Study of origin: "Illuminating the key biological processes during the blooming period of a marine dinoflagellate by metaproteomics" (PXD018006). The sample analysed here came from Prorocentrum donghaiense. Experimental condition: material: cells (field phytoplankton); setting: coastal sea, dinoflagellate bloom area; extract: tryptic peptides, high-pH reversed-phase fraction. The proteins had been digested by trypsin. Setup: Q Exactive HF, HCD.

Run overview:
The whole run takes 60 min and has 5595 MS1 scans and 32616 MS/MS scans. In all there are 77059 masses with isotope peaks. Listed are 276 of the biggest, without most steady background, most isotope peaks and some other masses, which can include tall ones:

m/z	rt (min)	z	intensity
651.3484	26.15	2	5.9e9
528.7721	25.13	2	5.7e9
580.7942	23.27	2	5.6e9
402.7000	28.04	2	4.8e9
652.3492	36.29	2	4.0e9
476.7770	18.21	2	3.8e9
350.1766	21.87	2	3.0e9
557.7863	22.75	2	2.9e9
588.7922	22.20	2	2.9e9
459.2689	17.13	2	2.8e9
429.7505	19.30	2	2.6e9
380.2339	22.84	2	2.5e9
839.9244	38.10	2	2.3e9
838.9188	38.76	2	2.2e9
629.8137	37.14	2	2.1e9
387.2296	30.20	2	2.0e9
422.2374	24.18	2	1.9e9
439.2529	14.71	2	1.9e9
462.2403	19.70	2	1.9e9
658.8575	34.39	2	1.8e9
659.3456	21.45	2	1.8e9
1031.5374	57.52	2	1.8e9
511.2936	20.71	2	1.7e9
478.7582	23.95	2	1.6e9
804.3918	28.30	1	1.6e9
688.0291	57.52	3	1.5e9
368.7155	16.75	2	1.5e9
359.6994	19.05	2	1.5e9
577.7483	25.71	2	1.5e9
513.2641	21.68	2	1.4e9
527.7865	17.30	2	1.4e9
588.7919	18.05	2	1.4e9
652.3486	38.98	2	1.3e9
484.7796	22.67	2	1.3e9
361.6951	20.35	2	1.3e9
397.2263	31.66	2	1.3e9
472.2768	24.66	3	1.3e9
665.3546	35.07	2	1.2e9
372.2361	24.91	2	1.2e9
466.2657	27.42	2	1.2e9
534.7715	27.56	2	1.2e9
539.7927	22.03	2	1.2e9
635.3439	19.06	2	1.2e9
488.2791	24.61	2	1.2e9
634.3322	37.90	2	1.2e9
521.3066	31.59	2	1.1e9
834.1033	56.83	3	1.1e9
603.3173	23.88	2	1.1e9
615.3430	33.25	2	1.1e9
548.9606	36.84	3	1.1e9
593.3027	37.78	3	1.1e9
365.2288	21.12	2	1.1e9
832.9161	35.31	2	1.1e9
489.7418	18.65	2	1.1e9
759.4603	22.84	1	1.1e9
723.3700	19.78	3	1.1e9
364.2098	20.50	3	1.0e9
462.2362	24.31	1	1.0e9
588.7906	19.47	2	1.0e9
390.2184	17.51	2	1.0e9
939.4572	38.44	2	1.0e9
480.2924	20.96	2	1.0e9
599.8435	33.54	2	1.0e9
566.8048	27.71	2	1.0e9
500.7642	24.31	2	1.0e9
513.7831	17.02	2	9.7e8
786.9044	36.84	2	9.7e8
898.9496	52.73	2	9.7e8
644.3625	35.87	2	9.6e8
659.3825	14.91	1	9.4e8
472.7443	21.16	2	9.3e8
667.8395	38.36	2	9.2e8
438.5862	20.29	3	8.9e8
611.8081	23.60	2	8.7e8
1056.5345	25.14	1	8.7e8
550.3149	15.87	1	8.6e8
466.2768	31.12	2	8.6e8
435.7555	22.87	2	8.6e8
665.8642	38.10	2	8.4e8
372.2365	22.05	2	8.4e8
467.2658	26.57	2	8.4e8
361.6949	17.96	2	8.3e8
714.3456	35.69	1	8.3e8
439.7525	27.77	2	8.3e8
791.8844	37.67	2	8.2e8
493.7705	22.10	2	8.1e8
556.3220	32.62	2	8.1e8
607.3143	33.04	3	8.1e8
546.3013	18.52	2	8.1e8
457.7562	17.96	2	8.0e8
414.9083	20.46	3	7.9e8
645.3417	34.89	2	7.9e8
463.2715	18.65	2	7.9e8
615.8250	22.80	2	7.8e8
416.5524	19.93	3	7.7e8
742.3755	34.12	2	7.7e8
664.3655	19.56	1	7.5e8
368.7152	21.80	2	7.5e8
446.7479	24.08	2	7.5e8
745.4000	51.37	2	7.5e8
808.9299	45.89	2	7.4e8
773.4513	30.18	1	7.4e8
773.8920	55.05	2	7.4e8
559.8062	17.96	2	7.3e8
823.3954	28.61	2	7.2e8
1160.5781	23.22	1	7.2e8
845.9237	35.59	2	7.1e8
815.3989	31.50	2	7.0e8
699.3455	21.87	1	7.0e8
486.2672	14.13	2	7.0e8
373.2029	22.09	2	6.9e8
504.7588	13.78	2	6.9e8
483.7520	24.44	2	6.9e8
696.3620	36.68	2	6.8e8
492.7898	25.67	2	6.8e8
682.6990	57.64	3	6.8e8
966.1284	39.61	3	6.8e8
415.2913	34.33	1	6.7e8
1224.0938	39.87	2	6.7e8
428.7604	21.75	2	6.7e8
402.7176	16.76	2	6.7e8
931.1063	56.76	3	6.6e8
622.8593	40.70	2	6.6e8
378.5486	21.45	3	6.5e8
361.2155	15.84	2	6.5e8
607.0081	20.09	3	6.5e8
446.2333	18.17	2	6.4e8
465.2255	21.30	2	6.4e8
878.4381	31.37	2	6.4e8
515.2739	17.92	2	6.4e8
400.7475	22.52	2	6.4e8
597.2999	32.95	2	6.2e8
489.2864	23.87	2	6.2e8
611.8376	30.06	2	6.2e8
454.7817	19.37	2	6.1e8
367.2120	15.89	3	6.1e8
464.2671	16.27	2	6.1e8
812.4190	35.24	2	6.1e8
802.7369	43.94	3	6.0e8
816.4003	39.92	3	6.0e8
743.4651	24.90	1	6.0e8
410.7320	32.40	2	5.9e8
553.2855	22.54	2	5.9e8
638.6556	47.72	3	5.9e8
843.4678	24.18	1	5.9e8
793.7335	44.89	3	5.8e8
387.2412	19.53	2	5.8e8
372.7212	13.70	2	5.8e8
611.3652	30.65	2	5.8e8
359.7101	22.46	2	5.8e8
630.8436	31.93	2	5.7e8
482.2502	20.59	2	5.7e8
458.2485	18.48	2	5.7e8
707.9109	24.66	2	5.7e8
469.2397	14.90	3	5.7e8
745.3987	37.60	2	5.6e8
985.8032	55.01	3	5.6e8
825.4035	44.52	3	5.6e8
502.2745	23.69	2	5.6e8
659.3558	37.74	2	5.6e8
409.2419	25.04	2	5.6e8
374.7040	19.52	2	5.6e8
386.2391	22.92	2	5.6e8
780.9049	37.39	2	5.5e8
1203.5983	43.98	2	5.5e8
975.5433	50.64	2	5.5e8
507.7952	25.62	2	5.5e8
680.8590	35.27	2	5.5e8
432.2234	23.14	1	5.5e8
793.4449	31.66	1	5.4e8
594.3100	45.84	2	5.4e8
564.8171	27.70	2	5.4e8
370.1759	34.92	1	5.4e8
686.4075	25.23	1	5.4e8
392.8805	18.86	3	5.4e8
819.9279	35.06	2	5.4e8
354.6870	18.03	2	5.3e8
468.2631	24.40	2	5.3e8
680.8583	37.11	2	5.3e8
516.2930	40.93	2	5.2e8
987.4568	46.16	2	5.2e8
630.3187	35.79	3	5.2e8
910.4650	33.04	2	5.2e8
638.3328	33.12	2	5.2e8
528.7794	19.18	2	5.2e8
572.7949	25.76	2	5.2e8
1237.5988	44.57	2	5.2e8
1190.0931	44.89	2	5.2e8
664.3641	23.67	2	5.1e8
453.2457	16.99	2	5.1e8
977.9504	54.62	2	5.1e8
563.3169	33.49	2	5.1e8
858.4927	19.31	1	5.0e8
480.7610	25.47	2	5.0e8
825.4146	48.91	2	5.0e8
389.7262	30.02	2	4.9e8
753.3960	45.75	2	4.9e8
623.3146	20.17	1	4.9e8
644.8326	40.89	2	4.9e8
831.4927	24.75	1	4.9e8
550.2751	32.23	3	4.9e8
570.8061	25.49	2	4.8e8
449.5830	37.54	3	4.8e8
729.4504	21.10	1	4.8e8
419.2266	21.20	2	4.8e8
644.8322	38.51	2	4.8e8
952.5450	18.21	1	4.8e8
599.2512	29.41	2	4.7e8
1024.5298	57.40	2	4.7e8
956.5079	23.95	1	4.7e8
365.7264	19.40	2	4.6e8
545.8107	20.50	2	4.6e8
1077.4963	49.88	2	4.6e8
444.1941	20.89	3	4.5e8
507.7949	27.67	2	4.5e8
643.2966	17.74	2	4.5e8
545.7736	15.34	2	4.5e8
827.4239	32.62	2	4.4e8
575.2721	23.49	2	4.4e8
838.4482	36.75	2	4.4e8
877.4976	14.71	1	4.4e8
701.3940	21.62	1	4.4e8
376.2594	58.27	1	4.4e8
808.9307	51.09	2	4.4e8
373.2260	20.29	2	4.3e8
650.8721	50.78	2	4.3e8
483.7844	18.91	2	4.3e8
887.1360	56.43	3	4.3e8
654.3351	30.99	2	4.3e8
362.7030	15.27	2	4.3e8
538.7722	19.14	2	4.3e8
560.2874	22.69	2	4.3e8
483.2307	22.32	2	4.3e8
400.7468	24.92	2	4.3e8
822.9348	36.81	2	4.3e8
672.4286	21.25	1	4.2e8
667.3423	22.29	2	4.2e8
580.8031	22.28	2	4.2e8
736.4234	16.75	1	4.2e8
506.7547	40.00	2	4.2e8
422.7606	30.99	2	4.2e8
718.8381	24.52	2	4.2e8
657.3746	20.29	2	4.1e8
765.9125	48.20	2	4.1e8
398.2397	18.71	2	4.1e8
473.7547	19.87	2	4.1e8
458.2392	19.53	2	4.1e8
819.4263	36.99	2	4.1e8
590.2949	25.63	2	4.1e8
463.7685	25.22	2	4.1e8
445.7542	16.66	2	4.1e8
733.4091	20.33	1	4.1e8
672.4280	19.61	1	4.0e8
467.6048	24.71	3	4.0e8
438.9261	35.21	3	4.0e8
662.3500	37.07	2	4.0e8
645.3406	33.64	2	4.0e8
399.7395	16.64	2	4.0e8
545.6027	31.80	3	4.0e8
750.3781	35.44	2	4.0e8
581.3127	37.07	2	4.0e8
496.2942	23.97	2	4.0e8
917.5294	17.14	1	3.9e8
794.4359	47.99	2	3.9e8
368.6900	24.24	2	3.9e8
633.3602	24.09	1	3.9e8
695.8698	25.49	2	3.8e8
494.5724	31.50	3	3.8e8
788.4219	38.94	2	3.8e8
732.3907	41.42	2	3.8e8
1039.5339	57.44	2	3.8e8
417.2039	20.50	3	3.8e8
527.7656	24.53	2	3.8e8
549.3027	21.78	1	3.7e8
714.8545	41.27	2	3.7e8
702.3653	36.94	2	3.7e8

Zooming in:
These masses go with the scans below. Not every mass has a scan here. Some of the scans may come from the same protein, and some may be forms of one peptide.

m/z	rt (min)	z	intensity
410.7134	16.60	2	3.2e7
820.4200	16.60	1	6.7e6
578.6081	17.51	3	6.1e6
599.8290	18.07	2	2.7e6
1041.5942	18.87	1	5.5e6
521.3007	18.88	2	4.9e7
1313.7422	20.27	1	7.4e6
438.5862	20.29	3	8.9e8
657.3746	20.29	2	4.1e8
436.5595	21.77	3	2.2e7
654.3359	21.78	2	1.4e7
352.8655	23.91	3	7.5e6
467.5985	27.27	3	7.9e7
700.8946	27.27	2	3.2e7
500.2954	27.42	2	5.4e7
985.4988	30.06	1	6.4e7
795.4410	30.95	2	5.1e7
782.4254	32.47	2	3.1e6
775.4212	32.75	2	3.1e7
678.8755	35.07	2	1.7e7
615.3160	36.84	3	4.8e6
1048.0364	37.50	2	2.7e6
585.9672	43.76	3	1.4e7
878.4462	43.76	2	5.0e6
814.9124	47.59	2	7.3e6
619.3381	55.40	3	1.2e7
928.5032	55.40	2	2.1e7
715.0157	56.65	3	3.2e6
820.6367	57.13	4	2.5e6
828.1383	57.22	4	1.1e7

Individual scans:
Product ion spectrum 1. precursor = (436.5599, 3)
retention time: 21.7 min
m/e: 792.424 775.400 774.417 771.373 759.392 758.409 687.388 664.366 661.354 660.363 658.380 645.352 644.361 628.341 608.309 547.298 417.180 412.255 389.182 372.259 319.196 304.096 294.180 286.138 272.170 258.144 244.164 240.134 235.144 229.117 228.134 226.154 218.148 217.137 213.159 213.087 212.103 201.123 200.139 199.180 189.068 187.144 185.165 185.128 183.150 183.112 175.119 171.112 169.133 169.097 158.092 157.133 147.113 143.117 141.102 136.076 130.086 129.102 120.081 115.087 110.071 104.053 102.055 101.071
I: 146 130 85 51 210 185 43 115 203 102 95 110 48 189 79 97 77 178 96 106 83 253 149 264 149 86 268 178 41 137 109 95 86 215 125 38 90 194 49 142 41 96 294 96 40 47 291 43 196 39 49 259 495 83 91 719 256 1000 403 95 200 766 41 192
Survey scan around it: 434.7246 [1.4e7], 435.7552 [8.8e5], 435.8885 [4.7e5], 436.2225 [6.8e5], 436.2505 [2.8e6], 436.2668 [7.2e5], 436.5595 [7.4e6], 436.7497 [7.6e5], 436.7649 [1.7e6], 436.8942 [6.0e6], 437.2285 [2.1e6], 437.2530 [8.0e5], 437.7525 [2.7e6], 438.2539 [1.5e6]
What each peak is:
147.113 y1 +K
244.164 y2 +P
372.259 y3 +K
664.366 y5 +YE
792.424 y6 +Q
189.068 b2 +MG
304.096 b3 +D
417.180 b4 +L
129.102 y1-H2O
130.086 y1-NH3
226.154 y2-H2O
774.417 y6-H2O
775.400 y6-NH3
389.182 a4
286.138 internal GDL
101.071 imm Q
102.055 imm E
104.053 imm M
136.076 imm Y
Proposed sequence: MGDLVQYEKPK [0.99]
Protein: Uncharacterized protein (PCOR1329_LOCUS83561, A0ABN9YCA1, Prorocentrum cordatum)

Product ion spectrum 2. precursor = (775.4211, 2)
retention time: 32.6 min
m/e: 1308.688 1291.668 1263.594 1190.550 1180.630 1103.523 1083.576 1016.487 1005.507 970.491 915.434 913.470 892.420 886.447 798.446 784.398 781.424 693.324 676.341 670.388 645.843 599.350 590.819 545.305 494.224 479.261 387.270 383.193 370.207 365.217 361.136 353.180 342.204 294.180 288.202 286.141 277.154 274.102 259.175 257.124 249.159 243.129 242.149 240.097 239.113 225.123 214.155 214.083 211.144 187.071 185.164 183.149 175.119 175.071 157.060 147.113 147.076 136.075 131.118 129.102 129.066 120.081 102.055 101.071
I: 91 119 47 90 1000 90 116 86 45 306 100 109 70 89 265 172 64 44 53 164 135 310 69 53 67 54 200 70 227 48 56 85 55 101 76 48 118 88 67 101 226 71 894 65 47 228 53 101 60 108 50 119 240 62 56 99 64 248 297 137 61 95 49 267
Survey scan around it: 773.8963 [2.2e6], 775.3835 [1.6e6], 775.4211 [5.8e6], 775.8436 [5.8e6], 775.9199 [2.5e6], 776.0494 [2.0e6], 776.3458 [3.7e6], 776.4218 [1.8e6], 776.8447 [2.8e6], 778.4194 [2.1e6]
What each peak is:
175.119 y1 +R
288.202 y2 +L
387.270 y3 +V
599.350 y5 +PD
670.388 y6 +A
798.446 y7 +Q
913.470 y8 +D
970.491 y9 +G
1083.576 y10 +L
1180.630 y11 +P
590.819 y11++
1308.688 y12 +Q
242.149 b2 +LQ
370.207 b3 +Q
781.424 y7-NH3
1291.668 y12-NH3
645.843 y12-H2O++
225.123 b2-NH3
353.180 b3-NH3
214.155 a2
183.149 internal PL-CO
211.144 internal PL
257.124 internal QQ
286.141 internal LGD
383.193 internal PLGD
101.071 imm Q
Proposed sequence: LQQPLGDQAPDVLR [0.99]
Protein: Uncharacterized protein (PCOR1329_LOCUS83561, A0ABN9YCA1, Prorocentrum cordatum)

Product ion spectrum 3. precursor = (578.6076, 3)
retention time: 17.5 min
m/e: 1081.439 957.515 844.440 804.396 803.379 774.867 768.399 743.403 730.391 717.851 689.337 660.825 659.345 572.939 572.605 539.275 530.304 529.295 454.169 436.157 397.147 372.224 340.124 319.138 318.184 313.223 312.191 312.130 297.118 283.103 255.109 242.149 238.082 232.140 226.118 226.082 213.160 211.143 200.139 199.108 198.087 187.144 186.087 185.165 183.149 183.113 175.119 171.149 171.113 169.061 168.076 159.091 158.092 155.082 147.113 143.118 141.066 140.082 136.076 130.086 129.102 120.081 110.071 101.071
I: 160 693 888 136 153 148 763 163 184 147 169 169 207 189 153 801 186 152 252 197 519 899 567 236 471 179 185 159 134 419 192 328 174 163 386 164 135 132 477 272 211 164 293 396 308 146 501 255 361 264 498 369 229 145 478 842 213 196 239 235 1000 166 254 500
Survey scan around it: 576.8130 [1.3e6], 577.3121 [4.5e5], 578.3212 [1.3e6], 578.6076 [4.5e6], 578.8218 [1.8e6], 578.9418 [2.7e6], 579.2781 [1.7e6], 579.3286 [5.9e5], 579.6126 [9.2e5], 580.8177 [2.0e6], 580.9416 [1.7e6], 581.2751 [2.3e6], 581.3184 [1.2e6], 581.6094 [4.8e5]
What each peak is: -
Proposed sequence: not identified

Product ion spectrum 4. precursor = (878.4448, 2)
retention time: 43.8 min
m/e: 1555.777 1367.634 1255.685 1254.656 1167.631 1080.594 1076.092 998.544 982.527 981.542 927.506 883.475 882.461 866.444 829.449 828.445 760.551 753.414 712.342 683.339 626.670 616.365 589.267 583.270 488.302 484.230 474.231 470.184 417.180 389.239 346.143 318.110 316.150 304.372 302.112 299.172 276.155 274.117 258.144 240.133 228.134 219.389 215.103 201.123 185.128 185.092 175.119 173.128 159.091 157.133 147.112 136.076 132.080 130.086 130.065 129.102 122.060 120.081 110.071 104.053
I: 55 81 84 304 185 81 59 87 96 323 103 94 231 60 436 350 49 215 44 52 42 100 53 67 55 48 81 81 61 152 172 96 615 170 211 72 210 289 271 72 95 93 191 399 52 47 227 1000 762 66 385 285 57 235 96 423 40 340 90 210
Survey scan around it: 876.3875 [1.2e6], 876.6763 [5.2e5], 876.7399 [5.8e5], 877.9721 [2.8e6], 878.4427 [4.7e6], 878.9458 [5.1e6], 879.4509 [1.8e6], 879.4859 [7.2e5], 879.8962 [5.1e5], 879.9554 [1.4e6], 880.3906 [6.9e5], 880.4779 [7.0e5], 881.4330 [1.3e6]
What each peak is:
147.112 y1 +K
276.155 y2 +E
389.239 y3 +I
616.365 y5 +NI
753.414 y6 +H
882.461 y7 +E
981.542 y8 +V
1080.594 y9 +V
1167.631 y10 +S
1254.656 y11 +S
1555.777 y13 +DW
201.123 b2 +SI
316.150 b3 +D
589.267 b5 +WS
1367.634 b12
129.102 y1-H2O
130.086 y1-NH3
258.144 y2-H2O
173.128 a2
228.134 internal NI
274.117 internal WS
302.112 internal DW
110.071 imm H
159.091 imm W
Proposed sequence: SIDWSSVVEHNIIEK [0.99]
Protein: PWI domain-containing protein (PCOR1329_LOCUS39578, A0ABN9TIZ8, Prorocentrum cordatum)

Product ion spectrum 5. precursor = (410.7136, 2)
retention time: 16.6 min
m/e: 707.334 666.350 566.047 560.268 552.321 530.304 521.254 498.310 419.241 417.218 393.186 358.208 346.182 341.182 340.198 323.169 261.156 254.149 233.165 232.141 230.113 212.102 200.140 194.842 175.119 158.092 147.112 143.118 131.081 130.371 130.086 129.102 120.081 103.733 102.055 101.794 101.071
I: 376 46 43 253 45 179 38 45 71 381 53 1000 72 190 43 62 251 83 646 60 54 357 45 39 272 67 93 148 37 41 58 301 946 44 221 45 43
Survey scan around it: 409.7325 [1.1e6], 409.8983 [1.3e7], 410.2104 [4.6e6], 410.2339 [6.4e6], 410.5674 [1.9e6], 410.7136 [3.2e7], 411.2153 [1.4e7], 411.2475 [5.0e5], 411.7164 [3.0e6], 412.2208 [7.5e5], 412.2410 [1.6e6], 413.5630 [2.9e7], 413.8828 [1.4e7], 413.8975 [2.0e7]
What each peak is:
147.112 y1 +K
358.208 y3 +PN
707.334 y6 +FSD
261.156 b2 +IF
560.268 b5 +SDP
129.102 y1-H2O
130.086 y1-NH3
340.198 y3-H2O
341.182 y3-NH3
233.165 a2
212.102 internal PN
120.081 imm F
Proposed sequence: IFSDPNK [0.98]
Protein: Uncharacterized protein (PCOR1329_LOCUS83561, A0ABN9YCA1, Prorocentrum cordatum)

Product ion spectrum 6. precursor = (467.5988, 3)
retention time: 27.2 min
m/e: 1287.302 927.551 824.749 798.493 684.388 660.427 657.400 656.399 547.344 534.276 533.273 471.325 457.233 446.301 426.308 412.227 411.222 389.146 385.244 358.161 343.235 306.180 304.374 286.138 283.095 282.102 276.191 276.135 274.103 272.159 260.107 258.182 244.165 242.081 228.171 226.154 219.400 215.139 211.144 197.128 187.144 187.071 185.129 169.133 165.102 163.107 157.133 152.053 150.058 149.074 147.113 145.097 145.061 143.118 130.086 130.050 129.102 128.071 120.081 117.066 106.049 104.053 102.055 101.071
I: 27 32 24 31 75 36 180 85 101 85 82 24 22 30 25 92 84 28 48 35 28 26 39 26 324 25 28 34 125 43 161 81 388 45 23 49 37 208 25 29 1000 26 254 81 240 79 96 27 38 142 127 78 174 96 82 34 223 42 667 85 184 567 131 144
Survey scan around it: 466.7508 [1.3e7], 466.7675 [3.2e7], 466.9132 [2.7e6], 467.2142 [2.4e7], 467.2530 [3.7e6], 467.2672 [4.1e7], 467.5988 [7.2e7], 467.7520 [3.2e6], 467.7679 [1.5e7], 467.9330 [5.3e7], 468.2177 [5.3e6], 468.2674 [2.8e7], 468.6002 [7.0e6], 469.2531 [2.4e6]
What each peak is:
147.113 y1 +K
244.165 y2 +P
343.235 y3 +V
471.325 y4 +K
927.551 y8
215.139 b2 +TL
129.102 y1-H2O
130.086 y1-NH3
226.154 y2-H2O
197.128 b2-H2O
187.144 a2
358.161 internal EEV
389.146 internal MQE
426.308 internal VVKV
457.233 internal EEVV
101.071 imm Q
102.055 imm E
104.053 imm M
Proposed sequence: TLMQEEVVKVPK [0.99]
Protein: Large ribosomal subunit protein uL6 alpha-beta domain-containing protein (PCOR1329_LOCUS74886, A0ABN9XEK2, Prorocentrum cordatum)

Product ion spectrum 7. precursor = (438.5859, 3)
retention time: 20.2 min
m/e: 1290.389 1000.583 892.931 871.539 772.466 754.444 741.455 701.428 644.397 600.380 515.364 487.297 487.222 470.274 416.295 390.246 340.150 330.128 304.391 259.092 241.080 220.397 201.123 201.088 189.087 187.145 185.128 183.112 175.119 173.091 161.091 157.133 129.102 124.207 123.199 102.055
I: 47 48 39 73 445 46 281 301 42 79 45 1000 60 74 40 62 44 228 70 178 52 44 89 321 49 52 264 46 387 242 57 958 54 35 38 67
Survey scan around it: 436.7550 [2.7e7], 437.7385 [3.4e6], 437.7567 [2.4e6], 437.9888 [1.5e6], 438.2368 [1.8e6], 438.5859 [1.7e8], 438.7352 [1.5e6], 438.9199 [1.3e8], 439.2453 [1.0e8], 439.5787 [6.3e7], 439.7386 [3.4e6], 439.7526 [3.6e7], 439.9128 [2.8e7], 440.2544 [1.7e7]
What each peak is:
175.119 y1 +R
390.246 y3 +SK
487.297 y4 +P
600.380 y5 +I
701.428 y6 +T
772.466 y7 +A
871.539 y8 +V
1000.583 y9 +E
185.128 b2 +IA
470.274 y4-NH3
754.444 y7-H2O
157.133 a2
173.091 internal AT
201.088 internal AE
241.080 internal EE-H2O
259.092 internal EE
330.128 internal AEE
102.055 imm E
Proposed sequence: IAEEVATIPSKR [0.99]
Protein: 40S ribosomal protein S17 (PCOR1329_LOCUS47465, A0ABN9UD53, Prorocentrum cordatum)

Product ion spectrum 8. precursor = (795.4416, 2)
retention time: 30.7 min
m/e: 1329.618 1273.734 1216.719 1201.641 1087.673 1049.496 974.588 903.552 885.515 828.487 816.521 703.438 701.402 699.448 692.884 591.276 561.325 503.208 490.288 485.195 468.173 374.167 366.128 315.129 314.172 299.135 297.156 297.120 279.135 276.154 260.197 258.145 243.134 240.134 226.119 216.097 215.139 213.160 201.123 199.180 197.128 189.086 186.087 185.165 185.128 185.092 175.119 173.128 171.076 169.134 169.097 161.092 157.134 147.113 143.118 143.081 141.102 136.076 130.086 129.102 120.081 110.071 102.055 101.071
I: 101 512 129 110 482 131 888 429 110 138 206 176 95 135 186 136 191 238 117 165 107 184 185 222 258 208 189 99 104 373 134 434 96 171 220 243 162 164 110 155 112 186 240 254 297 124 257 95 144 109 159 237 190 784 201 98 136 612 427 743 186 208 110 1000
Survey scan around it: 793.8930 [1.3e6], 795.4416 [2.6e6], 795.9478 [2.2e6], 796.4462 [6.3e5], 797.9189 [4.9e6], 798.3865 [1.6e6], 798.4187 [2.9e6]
What each peak is: -
Proposed sequence: no peptide assigned

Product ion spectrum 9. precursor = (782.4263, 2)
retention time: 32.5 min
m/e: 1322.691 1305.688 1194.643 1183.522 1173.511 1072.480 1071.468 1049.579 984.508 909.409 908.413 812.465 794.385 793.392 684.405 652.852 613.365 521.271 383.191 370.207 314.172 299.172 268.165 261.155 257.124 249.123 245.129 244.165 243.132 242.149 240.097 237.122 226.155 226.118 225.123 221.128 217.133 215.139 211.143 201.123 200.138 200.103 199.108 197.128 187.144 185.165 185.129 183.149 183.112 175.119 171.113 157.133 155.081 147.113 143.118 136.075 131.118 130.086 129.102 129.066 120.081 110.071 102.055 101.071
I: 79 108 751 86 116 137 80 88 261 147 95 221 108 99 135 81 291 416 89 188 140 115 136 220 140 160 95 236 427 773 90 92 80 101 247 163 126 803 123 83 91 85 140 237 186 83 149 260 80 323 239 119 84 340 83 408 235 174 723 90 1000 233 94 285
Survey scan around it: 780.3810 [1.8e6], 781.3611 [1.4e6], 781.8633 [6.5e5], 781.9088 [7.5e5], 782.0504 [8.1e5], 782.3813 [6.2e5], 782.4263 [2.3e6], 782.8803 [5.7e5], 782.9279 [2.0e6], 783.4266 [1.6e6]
What each peak is: -
Proposed sequence: none found

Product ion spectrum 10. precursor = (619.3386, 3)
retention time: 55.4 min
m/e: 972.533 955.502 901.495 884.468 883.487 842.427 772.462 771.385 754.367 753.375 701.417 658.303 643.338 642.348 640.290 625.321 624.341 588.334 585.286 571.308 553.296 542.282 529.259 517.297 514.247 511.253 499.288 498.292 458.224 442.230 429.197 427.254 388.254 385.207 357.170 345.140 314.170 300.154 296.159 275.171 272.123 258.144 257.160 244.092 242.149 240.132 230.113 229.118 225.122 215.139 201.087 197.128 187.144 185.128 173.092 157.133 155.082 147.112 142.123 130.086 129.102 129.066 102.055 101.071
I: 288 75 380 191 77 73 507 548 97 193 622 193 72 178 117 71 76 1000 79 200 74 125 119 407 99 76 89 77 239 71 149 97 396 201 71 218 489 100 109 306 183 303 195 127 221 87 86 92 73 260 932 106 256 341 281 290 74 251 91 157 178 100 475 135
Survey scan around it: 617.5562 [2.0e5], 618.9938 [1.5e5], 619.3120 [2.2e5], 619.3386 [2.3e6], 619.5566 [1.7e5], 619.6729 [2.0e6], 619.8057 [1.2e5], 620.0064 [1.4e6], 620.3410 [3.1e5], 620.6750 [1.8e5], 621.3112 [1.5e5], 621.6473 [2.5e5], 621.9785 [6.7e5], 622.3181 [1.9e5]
What each peak is:
147.112 y1 +K
275.171 y2 +Q
388.254 y3 +L
517.297 y4 +E
588.334 y5 +A
701.417 y6 +I
772.462 y7 +A
901.495 y8 +E
972.533 y9 +A
215.139 b2 +IT
458.224 b4 +QD
571.308 b5 +L
642.348 b6 +A
771.385 b7 +E
884.468 b8 +L
955.502 b9 +A
129.102 y1-H2O
130.086 y1-NH3
257.160 y2-H2O
258.144 y2-NH3
499.288 y4-H2O
883.487 y8-H2O
197.128 b2-H2O
553.296 b5-H2O
625.321 b6-NH3
753.375 b7-H2O
754.367 b7-NH3
187.144 a2
157.133 internal LA-CO
173.092 internal AE-CO
185.128 internal LA
201.087 internal AE
229.118 internal DL
230.113 internal TQ
242.149 internal LQ
244.092 internal QD
272.123 internal AEA
296.159 internal LAE-H2O
300.154 internal DLA
314.170 internal LAE
345.140 internal TQD
385.207 internal AELA
427.254 internal LAEL
429.197 internal DLAE
442.230 internal AELQ
101.071 imm Q
102.055 imm E
Proposed sequence: ITQDLAELAEAIAELQK [0.99]
Protein: Uncharacterized protein (PCOR1329_LOCUS36594, A0ABN9T9V7, Prorocentrum cordatum)

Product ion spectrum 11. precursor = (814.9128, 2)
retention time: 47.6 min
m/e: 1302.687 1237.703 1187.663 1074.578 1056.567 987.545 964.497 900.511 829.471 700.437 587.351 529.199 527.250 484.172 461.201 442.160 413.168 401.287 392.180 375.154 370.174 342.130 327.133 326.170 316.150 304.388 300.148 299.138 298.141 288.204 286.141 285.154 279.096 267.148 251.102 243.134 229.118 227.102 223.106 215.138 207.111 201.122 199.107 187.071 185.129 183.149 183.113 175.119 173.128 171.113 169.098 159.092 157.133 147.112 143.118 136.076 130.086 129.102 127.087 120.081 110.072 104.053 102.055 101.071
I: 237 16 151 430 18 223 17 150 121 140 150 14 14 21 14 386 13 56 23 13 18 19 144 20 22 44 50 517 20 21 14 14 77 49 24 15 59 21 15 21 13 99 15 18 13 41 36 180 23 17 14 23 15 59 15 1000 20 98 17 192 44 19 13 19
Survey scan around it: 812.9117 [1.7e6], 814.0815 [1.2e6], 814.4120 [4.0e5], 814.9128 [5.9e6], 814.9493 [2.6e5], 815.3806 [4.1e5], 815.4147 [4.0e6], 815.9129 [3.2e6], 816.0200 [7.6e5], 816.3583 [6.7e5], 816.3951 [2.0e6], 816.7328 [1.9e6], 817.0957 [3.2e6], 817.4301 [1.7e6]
What each peak is:
175.119 y1 +R
288.204 y2 +I
401.287 y3 +L
587.351 y5 +GE
700.437 y6 +I
829.471 y7 +E
900.511 y8 +A
987.545 y9 +S
1074.578 y10 +S
1187.663 y11 +L
1302.687 y12 +D
327.133 b2 +YY
442.160 b3 +D
1056.567 y10-H2O
299.138 a2
143.118 internal IG-CO
171.113 internal IG
173.128 internal LS-CO
183.113 internal LS-H2O
187.071 internal GE
201.122 internal LS
215.138 internal EI-CO
229.118 internal DL
243.134 internal EI
251.102 internal YD-CO
279.096 internal YD
298.141 internal DLS-H2O
316.150 internal DLS
392.180 internal YDL
102.055 imm E
136.076 imm Y
Proposed sequence: YYDLSSAEIGELIR [0.99]
Protein: Uncharacterized protein (PCOR1329_LOCUS83561, A0ABN9YCA1, Prorocentrum cordatum)

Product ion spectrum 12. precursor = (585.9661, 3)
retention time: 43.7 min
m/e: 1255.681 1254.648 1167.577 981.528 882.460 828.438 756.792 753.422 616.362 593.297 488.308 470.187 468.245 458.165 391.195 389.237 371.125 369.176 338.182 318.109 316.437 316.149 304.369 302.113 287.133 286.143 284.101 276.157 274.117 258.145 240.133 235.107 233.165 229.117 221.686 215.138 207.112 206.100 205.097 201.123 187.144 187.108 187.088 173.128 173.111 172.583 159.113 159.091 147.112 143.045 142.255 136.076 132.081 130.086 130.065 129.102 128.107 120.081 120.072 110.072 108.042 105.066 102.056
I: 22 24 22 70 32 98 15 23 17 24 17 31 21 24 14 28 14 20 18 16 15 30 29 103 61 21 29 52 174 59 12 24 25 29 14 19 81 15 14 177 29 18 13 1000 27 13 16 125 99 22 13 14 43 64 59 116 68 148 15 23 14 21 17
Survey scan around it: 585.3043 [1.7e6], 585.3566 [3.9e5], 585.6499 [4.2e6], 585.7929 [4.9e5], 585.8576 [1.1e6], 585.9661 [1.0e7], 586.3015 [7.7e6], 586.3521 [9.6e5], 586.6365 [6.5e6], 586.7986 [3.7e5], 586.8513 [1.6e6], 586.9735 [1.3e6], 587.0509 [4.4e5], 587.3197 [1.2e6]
The same neutral mass as scan 4, at another charge and at about the same time. Shared peaks include that scan's y1, y2, y3, y5, y6, y7, y8 and y11.
What each peak is:
147.112 y1 +K
276.157 y2 +E
389.237 y3 +I
616.362 y5 +NI
753.422 y6 +H
882.460 y7 +E
981.528 y8 +V
1254.648 y11 +SSV
201.123 b2 +SI
316.149 b3 +D
129.102 y1-H2O
130.086 y1-NH3
258.145 y2-H2O
130.065 y2-NH3++
173.128 a2
159.113 internal SV-CO
187.108 internal SV
229.117 internal ID
274.117 internal WS
302.113 internal DW
102.056 imm E
110.072 imm H
159.091 imm W
Proposed sequence: SIDWSSVVEHNIIEK [0.99]
Protein: PWI domain-containing protein (PCOR1329_LOCUS39578, A0ABN9TIZ8, Prorocentrum cordatum)

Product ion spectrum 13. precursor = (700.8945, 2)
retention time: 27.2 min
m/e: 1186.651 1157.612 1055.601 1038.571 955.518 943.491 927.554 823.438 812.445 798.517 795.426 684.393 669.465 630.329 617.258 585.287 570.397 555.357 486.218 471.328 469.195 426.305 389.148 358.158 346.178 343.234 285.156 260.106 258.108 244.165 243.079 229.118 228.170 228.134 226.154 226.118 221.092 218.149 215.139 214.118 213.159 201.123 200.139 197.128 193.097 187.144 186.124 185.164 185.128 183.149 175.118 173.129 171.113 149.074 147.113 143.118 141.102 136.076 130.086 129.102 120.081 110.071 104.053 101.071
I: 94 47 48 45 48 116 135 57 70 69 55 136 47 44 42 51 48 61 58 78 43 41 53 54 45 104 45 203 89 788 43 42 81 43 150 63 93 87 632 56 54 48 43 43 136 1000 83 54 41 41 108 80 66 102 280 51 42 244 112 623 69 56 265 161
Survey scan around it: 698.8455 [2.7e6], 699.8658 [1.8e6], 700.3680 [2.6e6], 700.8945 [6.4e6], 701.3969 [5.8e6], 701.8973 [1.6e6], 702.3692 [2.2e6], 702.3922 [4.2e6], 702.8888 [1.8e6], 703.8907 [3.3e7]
Same neutral mass as scan 6, in a different charge state and at about the same time. Shared peaks include that scan's b2, y1, y2, y3, y4 and y8.
What each peak is:
147.113 y1 +K
244.165 y2 +P
343.234 y3 +V
471.328 y4 +K
570.397 y5 +V
669.465 y6 +V
927.554 y8 +EE
1055.601 y9 +Q
1186.651 y10 +M
215.139 b2 +TL
346.178 b3 +M
1157.612 b10
129.102 y1-H2O
130.086 y1-NH3
226.154 y2-H2O
1038.571 y9-NH3
197.128 b2-H2O
187.144 a2
201.123 internal EV-CO
228.170 internal VK
229.118 internal EV
258.108 internal QE
260.106 internal MQ
358.158 internal EEV
389.148 internal MQE
426.305 internal VVKV
486.218 internal QEEV
101.071 imm Q
104.053 imm M
Proposed sequence: TLMQEEVVKVPK [0.99]
Protein: Large ribosomal subunit protein uL6 alpha-beta domain-containing protein (PCOR1329_LOCUS74886, A0ABN9XEK2, Prorocentrum cordatum)

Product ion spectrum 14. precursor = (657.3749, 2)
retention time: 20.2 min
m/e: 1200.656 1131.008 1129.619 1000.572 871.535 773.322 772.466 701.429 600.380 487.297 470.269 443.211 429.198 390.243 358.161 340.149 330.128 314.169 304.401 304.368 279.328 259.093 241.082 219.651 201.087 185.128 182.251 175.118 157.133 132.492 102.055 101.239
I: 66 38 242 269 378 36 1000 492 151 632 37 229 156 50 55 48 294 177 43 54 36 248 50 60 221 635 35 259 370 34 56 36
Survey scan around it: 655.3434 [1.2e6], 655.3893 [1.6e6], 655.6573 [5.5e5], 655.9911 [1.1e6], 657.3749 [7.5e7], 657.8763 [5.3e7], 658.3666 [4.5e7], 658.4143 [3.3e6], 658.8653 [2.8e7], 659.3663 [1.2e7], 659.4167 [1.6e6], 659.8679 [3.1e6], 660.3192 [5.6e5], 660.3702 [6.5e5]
The same neutral mass as scan 7, in a different charge state and at about the same time. Recurring here: that scan's y1, y3, y4, y5, y6, y7, y8 and y9.
What each peak is:
175.118 y1 +R
390.243 y3 +SK
487.297 y4 +P
600.380 y5 +I
701.429 y6 +T
772.466 y7 +A
871.535 y8 +V
1000.572 y9 +E
1129.619 y10 +E
1200.656 y11 +A
185.128 b2 +IA
314.169 b3 +E
443.211 b4 +E
470.269 y4-NH3
157.133 a2
201.087 internal AE
241.082 internal EE-H2O
259.093 internal EE
330.128 internal AEE
340.149 internal EEV-H2O
358.161 internal EEV
429.198 internal AEEV
102.055 imm E
Proposed sequence: IAEEVATIPSKR [0.99]
Protein: 40S ribosomal protein S17 (PCOR1329_LOCUS47465, A0ABN9UD53, Prorocentrum cordatum)

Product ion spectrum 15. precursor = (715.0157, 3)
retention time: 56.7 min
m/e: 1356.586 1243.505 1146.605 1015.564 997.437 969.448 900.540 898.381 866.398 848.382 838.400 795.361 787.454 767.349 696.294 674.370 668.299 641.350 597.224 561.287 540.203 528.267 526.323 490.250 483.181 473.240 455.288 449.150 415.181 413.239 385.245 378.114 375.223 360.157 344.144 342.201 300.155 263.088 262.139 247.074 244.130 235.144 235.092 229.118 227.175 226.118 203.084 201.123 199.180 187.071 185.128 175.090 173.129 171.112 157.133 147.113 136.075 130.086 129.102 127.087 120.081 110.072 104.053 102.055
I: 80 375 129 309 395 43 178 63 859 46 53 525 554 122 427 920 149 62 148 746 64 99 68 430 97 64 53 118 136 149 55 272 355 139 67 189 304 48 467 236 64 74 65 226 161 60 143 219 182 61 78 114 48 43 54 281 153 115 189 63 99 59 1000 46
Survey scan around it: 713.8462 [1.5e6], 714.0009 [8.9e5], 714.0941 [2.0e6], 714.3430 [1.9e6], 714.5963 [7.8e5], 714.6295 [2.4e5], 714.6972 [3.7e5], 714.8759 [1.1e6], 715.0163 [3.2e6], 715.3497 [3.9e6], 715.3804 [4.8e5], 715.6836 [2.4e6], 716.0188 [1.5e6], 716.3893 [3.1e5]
What each peak is:
147.113 y1 +K
262.139 y2 +D
375.223 y3 +L
490.250 y4 +D
561.287 y5 +A
674.370 y6 +I
787.454 y7 +L
900.540 y8 +L
1015.564 y9 +D
1146.605 y10 +M
483.181 b4
540.203 b5 +G
597.224 b6 +G
696.294 b7 +V
795.361 b8 +V
866.398 b9 +A
997.437 b10 +M
1243.505 b12 +MD
1356.586 b13 +L
129.102 y1-H2O
130.086 y1-NH3
244.130 y2-H2O
848.382 b9-H2O
668.299 a7
838.400 a9
969.448 a10
157.133 internal IA-CO
171.112 internal VA
175.090 internal AM-CO
185.128 internal IA
187.071 internal AD
199.180 internal LL-CO
201.123 internal DL-CO
203.084 internal AM
227.175 internal LL
229.118 internal DL
235.092 internal MM-CO
247.074 internal MD
263.088 internal MM
300.155 internal IAD
342.201 internal DLL
344.144 internal DLD
360.157 internal MDL
378.114 internal MMD
413.239 internal LIAD
415.181 internal ADLD
449.150 internal AMMD
455.288 internal DLLI
473.240 internal MDLL
102.055 imm E
104.053 imm M
110.072 imm H
Proposed sequence: SEEHGGVVAMMDLLIADLDK [0.99]
Protein: Uncharacterized protein (PCOR1329_LOCUS66988, A0ABN9WG24, Prorocentrum cordatum)

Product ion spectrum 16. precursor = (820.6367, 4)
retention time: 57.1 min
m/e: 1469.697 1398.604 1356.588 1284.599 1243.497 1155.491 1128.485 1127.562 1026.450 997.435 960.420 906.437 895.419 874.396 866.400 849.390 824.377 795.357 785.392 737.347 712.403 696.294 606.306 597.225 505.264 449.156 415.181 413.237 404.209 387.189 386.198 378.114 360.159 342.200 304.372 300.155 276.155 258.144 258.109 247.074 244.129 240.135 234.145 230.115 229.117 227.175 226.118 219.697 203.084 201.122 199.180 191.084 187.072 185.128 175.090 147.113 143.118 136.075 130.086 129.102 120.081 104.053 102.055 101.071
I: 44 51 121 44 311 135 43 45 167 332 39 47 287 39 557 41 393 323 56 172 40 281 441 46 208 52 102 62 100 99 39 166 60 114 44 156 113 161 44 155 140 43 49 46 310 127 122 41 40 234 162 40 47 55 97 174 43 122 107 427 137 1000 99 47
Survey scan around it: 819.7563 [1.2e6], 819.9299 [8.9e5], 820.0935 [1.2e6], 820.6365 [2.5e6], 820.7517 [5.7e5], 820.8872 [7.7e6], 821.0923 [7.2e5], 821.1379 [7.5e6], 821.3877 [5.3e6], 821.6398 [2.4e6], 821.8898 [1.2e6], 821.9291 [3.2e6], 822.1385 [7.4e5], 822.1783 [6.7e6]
Against scan 15, the neutral mass is about 1136.49 Da heavier. The peaks in common include scan 15's b6, b7, b8, b9, b10, b12, b13 and y1. Moved by the same mass: that scan's y2 to 1398.604 (y12 here).
What each peak is:
147.113 y1 +K
276.155 y2 +E
404.209 y3 +Q
505.264 y4 +T
606.306 y5 +T
737.347 y6 +M
824.377 y7 +S
895.419 y8 +A
1026.450 y9 +M
1155.491 y10 +E
1398.604 y12 +DK
849.390 y15++ +ADL
597.225 b6
696.294 b7 +V
795.357 b8 +V
866.400 b9 +A
997.435 b10 +M
1128.485 b11 +M
1243.497 b12 +D
1356.588 b13 +L
1469.697 b14 +L
129.102 y1-H2O
130.086 y1-NH3
258.144 y2-H2O
386.198 y3-H2O
387.189 y3-NH3
244.129 y4-H2O++
175.090 internal AM-CO
185.128 internal IA
187.072 internal AD
199.180 internal LL-CO
201.122 internal DL-CO
203.084 internal AM
227.175 internal LL
229.117 internal DL
230.115 internal TQ
247.074 internal MD
258.109 internal QE
300.155 internal IAD
342.200 internal DLL
360.159 internal MDL
378.114 internal MMD
413.237 internal LIAD
415.181 internal ADLD
101.071 imm Q
102.055 imm E
104.053 imm M
Proposed sequence: SEEHGGVVAMMDLLIADLDKEMASMTTQEK [0.99]
Protein: Uncharacterized protein (PCOR1329_LOCUS66988, A0ABN9WG24, Prorocentrum cordatum)

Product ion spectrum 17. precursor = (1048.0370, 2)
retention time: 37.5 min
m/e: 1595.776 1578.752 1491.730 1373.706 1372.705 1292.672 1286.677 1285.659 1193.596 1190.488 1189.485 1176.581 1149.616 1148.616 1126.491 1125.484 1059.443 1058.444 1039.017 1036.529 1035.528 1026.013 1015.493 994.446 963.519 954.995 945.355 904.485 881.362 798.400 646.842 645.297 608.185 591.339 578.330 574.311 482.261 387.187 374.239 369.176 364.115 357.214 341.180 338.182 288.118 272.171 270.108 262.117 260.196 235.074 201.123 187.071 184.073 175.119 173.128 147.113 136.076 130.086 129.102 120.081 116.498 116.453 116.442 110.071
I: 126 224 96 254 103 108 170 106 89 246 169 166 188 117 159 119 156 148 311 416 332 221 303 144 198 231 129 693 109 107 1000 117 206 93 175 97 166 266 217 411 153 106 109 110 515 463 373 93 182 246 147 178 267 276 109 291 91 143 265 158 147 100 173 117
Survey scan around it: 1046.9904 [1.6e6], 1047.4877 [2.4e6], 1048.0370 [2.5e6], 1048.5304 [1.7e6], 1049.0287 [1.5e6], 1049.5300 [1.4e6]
What each peak is:
175.119 y1 +R
272.171 y2 +P
591.339 y4 +YR
963.519 y7 +MQI
1193.596 y9 +TE
1292.672 y10 +V
646.842 y10++
1595.776 y13 +STD
798.400 y13++
954.995 y16++ +TVL
187.071 b2 +GE
288.118 b3 +T
387.187 b4 +V
574.311 y4-NH3
1176.581 y9-NH3
1491.730 y12-NH3
1578.752 y13-NH3
270.108 b3-H2O
369.176 b4-H2O
482.261 b5-H2O
1039.017 precursor-H2O++
173.128 internal TV-CO
201.123 internal TV
136.076 imm Y
Proposed sequence: GETVLSTDVTEMQIYRPR [0.90]
Protein: Uncharacterized protein (PCOR1329_LOCUS83561, A0ABN9YCA1, Prorocentrum cordatum)

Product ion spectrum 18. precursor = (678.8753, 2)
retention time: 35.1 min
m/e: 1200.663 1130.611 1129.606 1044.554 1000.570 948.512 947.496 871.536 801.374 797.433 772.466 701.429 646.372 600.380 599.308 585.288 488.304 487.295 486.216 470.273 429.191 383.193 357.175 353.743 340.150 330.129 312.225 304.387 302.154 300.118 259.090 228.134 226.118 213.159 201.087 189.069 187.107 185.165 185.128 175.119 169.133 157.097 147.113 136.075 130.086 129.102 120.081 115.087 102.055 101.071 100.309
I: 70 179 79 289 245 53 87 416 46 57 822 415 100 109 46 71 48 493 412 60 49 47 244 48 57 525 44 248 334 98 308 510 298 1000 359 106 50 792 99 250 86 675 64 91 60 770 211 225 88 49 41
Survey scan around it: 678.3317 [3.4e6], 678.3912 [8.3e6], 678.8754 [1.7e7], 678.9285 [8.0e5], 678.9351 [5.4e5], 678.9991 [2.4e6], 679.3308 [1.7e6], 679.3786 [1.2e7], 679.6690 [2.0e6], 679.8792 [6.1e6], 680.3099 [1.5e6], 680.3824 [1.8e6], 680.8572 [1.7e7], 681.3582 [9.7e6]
Relative to scan 7, this peptide measures about 43.00 Da heavier. Recurring here: scan 7's y1, y4, y5, y6, y7, y8 and y9. Moved by the same mass: that scan's b2 to 228.134.
What each peak is:
175.119 y1 +R
487.295 y4 +PSK
600.380 y5 +I
701.429 y6 +T
772.466 y7 +A
871.536 y8 +V
1000.570 y9 +E
1129.606 y10 +E
1200.663 y11 +A
157.097 b1 +[+43.0058]-I
228.134 b2 +A
357.175 b3 +E
486.216 b4 +E
585.288 b5 +V
470.273 y4-NH3
129.102 a1
201.087 internal AE
259.090 internal EE
330.129 internal AEE
102.055 imm E
Proposed sequence: [+43.0058]-IAEEVATIPSKR [0.90]
Protein: 40S ribosomal protein S17 (PCOR1329_LOCUS47465, A0ABN9UD53, Prorocentrum cordatum)

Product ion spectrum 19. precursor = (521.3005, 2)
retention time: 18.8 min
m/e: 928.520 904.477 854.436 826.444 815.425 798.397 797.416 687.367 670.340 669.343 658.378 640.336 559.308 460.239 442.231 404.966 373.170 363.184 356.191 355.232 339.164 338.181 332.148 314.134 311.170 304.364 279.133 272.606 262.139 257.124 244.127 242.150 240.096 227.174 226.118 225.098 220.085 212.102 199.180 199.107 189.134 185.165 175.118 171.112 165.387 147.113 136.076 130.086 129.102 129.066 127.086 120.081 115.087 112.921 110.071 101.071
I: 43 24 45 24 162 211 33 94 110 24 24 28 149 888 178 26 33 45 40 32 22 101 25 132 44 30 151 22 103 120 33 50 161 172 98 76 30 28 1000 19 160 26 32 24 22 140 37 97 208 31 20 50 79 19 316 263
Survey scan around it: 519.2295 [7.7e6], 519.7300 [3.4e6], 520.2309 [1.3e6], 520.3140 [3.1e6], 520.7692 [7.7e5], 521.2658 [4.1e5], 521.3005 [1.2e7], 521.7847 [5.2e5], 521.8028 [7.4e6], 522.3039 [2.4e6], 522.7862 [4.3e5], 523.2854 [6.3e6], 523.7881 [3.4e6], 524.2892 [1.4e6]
What each peak is:
147.113 y1 +K
262.139 y2 +D
363.184 y3 +T
460.239 y4 +P
559.308 y5 +V
687.367 y6 +Q
815.425 y7 +Q
227.174 b2 +LI
355.232 b3 +Q
129.102 y1-H2O
130.086 y1-NH3
244.127 y2-H2O
442.231 y4-H2O
670.340 y6-NH3
797.416 y7-H2O
798.397 y7-NH3
199.180 a2
171.112 internal PT-CO
199.107 internal PT
242.150 internal IQ
257.124 internal QQ
314.134 internal PTD
356.191 internal QQV
101.071 imm Q
Proposed sequence: LIQQVPTDK [0.99]
Protein: PWI domain-containing protein (PCOR1329_LOCUS39578, A0ABN9TIZ8, Prorocentrum cordatum)

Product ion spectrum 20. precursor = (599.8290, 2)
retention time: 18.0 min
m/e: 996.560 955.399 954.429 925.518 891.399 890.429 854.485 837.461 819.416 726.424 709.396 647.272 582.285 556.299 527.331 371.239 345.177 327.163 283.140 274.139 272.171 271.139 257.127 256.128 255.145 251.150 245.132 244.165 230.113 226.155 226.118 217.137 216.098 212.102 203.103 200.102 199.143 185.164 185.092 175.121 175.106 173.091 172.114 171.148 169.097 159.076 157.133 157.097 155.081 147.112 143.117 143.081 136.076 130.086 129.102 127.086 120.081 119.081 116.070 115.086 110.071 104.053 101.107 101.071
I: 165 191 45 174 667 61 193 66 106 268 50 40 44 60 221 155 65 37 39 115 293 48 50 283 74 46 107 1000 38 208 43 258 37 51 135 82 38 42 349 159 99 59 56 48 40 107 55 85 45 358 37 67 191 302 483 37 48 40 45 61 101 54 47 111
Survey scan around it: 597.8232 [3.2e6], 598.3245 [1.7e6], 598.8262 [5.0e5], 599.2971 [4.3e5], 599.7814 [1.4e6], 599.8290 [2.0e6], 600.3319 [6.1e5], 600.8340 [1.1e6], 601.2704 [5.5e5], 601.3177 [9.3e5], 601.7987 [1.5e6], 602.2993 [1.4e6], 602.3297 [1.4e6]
What each peak is:
175.121 y1 +R
272.171 y2 +P
371.239 y3 +V
527.331 y5 +GV
726.424 y7 +QA
854.485 y8 +Q
925.518 y9 +A
996.560 y10 +A
203.103 b2 +TT
274.139 b3 +A
345.177 b4 +A
255.145 y2-NH3
709.396 y7-NH3
837.461 y8-NH3
185.092 b2-H2O
256.128 b3-H2O
327.163 b4-H2O
175.106 a2
257.127 internal QAG
271.139 internal AAQ
101.071 imm Q
Proposed sequence: TTAAQQAGVVPR [0.99]
Protein: Uncharacterized protein (PCOR1329_LOCUS61038, A0ABN9VTH7, Prorocentrum cordatum)

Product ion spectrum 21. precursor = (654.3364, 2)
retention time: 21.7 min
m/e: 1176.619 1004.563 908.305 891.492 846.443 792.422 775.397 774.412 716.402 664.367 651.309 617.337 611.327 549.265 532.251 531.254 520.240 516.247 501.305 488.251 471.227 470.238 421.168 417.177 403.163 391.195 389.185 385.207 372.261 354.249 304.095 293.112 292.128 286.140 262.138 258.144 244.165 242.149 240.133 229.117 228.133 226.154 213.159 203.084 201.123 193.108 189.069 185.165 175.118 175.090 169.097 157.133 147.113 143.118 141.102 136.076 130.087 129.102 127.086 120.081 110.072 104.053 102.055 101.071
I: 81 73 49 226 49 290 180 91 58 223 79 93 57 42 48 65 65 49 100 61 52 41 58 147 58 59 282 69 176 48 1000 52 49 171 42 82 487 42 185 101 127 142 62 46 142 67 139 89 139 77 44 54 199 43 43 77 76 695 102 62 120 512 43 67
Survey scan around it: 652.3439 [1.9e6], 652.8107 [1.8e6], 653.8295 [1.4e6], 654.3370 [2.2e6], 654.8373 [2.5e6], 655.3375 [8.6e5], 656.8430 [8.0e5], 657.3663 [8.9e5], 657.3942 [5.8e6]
The same neutral mass as scan 1, at another charge and at about the same time. The peaks in common include that scan's b2, b3, b4, y1, y2, y3, y5 and y6.
What each peak is:
147.113 y1 +K
244.165 y2 +P
372.261 y3 +K
501.305 y4 +E
664.367 y5 +Y
792.422 y6 +Q
891.492 y7 +V
1004.563 y8 +L
1176.619 y10 +GD
189.069 b2 +MG
304.095 b3 +D
417.177 b4 +L
516.247 b5 +V
129.102 y1-H2O
130.087 y1-NH3
226.154 y2-H2O
354.249 y3-H2O
774.412 y6-H2O
775.397 y6-NH3
389.185 a4
488.251 a5
185.165 internal LV-CO
201.123 internal DL-CO
213.159 internal LV
228.133 internal VQ
229.117 internal DL
240.133 internal EK-H2O
258.144 internal EK
286.140 internal GDL
292.128 internal QY
293.112 internal YE
385.207 internal GDLV
391.195 internal VQY
403.163 internal QYE-H2O
421.168 internal QYE
520.240 internal VQYE
549.265 internal QYEK
101.071 imm Q
102.055 imm E
104.053 imm M
136.076 imm Y
Proposed sequence: MGDLVQYEKPK [0.99]
Protein: Uncharacterized protein (PCOR1329_LOCUS83561, A0ABN9YCA1, Prorocentrum cordatum)

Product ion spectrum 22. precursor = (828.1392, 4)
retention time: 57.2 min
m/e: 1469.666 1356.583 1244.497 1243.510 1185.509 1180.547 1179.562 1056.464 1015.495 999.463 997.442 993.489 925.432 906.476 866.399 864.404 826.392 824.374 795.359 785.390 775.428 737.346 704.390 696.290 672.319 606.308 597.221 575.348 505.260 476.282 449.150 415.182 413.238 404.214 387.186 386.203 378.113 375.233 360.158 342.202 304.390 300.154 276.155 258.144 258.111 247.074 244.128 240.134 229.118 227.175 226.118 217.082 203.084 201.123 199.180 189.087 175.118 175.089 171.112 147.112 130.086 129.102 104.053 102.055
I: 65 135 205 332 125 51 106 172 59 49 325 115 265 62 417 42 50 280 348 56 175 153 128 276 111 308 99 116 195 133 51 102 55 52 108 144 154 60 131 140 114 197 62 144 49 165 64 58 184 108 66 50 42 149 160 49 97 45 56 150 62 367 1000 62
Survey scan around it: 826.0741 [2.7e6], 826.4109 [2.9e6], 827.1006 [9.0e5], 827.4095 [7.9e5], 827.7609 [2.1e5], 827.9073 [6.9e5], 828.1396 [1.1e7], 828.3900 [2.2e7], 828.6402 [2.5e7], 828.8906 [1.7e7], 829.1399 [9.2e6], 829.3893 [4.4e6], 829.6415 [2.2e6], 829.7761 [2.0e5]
Compared with scan 15, the neutral mass is about 1166.50 Da heavier. Recurring here: scan 15's b6, b7, b8, b9, b10, b12, b13 and y1.
What each peak is:
147.112 y1 +K
276.155 y2 +E
404.214 y3 +Q
505.260 y4 +T
606.308 y5 +T
737.346 y6 +M
824.374 y7 +S
925.432 y8 +T
1056.464 y9 +M
1185.509 y10 +E
864.404 y15++
217.082 b2 +SE
597.221 b6
696.290 b7 +V
795.359 b8 +V
866.399 b9 +A
997.442 b10 +M
1243.510 b12 +MD
1356.583 b13 +L
1469.666 b14 +L
129.102 y1-H2O
130.086 y1-NH3
258.144 y2-H2O
386.203 y3-H2O
387.186 y3-NH3
244.128 y4-H2O++
189.087 a2
171.112 internal VA
175.089 internal AM-CO
199.180 internal LL-CO
201.123 internal DL-CO
203.084 internal AM
227.175 internal LL
229.118 internal DL
247.074 internal MD
300.154 internal IAD
342.202 internal DLL
360.158 internal MDL
378.113 internal MMD
413.238 internal LIAD
415.182 internal ADLD
449.150 internal AMMD
102.055 imm E
104.053 imm M
Proposed sequence: SEEHGGVVAMMDLLIADLDKEMTSMTTQEK [0.75]; alternatively anything else [0.25]

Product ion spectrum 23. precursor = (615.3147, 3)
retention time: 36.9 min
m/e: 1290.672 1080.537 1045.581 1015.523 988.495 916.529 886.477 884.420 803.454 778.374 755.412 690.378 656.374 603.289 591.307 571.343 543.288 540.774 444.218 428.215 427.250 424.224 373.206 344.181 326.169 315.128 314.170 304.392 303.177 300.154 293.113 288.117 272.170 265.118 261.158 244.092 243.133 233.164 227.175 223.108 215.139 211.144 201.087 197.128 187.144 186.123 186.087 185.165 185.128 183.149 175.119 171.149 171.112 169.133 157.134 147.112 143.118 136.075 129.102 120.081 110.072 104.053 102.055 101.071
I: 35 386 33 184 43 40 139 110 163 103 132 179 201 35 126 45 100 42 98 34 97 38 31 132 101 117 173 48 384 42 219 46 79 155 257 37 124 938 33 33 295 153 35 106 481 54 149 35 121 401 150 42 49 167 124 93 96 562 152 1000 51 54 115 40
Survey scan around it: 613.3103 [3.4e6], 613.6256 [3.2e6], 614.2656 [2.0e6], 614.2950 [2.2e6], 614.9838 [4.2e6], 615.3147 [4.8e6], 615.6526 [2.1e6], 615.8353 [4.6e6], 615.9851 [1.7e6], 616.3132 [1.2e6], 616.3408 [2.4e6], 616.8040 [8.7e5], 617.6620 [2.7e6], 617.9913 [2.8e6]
What each peak is:
175.119 y1 +R
303.177 y2 +Q
884.420 y7
1080.537 y9 +PV
540.774 y9++
1290.672 y11 +PL
261.158 b2 +FI
424.224 b3 +Y
233.164 a2
169.133 internal PV-CO
183.149 internal PL-CO
197.128 internal PV
211.144 internal PL
244.092 internal DQ
265.118 internal YE-CO
293.113 internal YE
326.169 internal PVE
101.071 imm Q
102.055 imm E
110.072 imm H
120.081 imm F
136.075 imm Y
Proposed sequence: FIYEPLPVESHLDQR as its M+1 isotope [0.98]
Protein: Uncharacterized protein (PCOR1329_LOCUS83561, A0ABN9YCA1, Prorocentrum cordatum)

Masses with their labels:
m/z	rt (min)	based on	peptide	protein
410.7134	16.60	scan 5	IFSDPNK	Uncharacterized protein (A0ABN9YCA1)
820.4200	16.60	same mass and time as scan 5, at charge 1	IFSDPNK	Uncharacterized protein (A0ABN9YCA1)
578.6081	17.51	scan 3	unlabelled	-
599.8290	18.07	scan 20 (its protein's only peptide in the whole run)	TTAAQQAGVVPR	Uncharacterized protein (A0ABN9VTH7) (rests on one peptide)
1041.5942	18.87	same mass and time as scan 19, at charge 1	LIQQVPTDK	PWI domain-containing protein (A0ABN9TIZ8)
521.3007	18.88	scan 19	LIQQVPTDK	PWI domain-containing protein (A0ABN9TIZ8)
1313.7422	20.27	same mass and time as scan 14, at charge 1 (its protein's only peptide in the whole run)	IAEEVATIPSKR	40S ribosomal protein S17 (A0ABN9UD53) (rests on one peptide)
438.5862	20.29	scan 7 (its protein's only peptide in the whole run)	IAEEVATIPSKR	40S ribosomal protein S17 (A0ABN9UD53) (rests on one peptide)
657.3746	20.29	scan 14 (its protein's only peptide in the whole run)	IAEEVATIPSKR	40S ribosomal protein S17 (A0ABN9UD53) (rests on one peptide)
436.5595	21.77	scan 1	MGDLVQYEKPK	Uncharacterized protein (A0ABN9YCA1)
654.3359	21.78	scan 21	MGDLVQYEKPK	Uncharacterized protein (A0ABN9YCA1)
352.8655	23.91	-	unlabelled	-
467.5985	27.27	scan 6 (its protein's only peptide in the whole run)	TLMQEEVVKVPK	Large ribosomal subunit protein uL6 alpha-beta domain-containing protein (A0ABN9XEK2) (rests on one peptide)
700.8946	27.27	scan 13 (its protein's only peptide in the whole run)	TLMQEEVVKVPK	Large ribosomal subunit protein uL6 alpha-beta domain-containing protein (A0ABN9XEK2) (rests on one peptide)
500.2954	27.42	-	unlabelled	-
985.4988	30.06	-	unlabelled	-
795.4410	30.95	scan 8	unlabelled	-
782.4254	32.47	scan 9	unlabelled	-
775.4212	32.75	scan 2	LQQPLGDQAPDVLR	Uncharacterized protein (A0ABN9YCA1)
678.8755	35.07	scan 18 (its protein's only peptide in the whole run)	[+43.0058]-IAEEVATIPSKR	40S ribosomal protein S17 (A0ABN9UD53) (rests on one peptide)
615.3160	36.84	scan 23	FIYEPLPVESHLDQR as its M+1 isotope	Uncharacterized protein (A0ABN9YCA1)
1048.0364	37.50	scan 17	GETVLSTDVTEMQIYRPR	Uncharacterized protein (A0ABN9YCA1)
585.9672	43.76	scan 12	SIDWSSVVEHNIIEK	PWI domain-containing protein (A0ABN9TIZ8)
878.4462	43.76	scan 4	SIDWSSVVEHNIIEK	PWI domain-containing protein (A0ABN9TIZ8)
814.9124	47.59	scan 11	YYDLSSAEIGELIR	Uncharacterized protein (A0ABN9YCA1)
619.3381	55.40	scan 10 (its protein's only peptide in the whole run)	ITQDLAELAEAIAELQK	Uncharacterized protein (A0ABN9T9V7) (rests on one peptide)
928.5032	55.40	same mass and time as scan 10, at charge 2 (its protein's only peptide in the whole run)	ITQDLAELAEAIAELQK	Uncharacterized protein (A0ABN9T9V7) (rests on one peptide)
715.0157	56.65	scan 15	SEEHGGVVAMMDLLIADLDK	Uncharacterized protein (A0ABN9WG24)
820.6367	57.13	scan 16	SEEHGGVVAMMDLLIADLDKEMASMTTQEK	Uncharacterized protein (A0ABN9WG24)
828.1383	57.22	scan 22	SEEHGGVVAMMDLLIADLDKEMTSMTTQEK (uncertain)	-

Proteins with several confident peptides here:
- Scans 1, 2, 5, 11, 17, 21 and 23: 6 peptides of Uncharacterized protein (PCOR1329_LOCUS83561, A0ABN9YCA1, Prorocentrum cordatum). These scans cover residues 48-58, 93-110, 125-138, 294-300, 1189-1202 and 1755-1769 of its 2172 residues.
- Scans 4, 12 and 19: 2 peptides of PWI domain-containing protein (PCOR1329_LOCUS39578, A0ABN9TIZ8, Prorocentrum cordatum). These scans cover residues 163-171 and 178-192 of its 263 residues.
- Scans 15 and 16: 2 peptides of Uncharacterized protein (PCOR1329_LOCUS66988, A0ABN9WG24, Prorocentrum cordatum). These scans cover residues 222-251 of its 367 residues.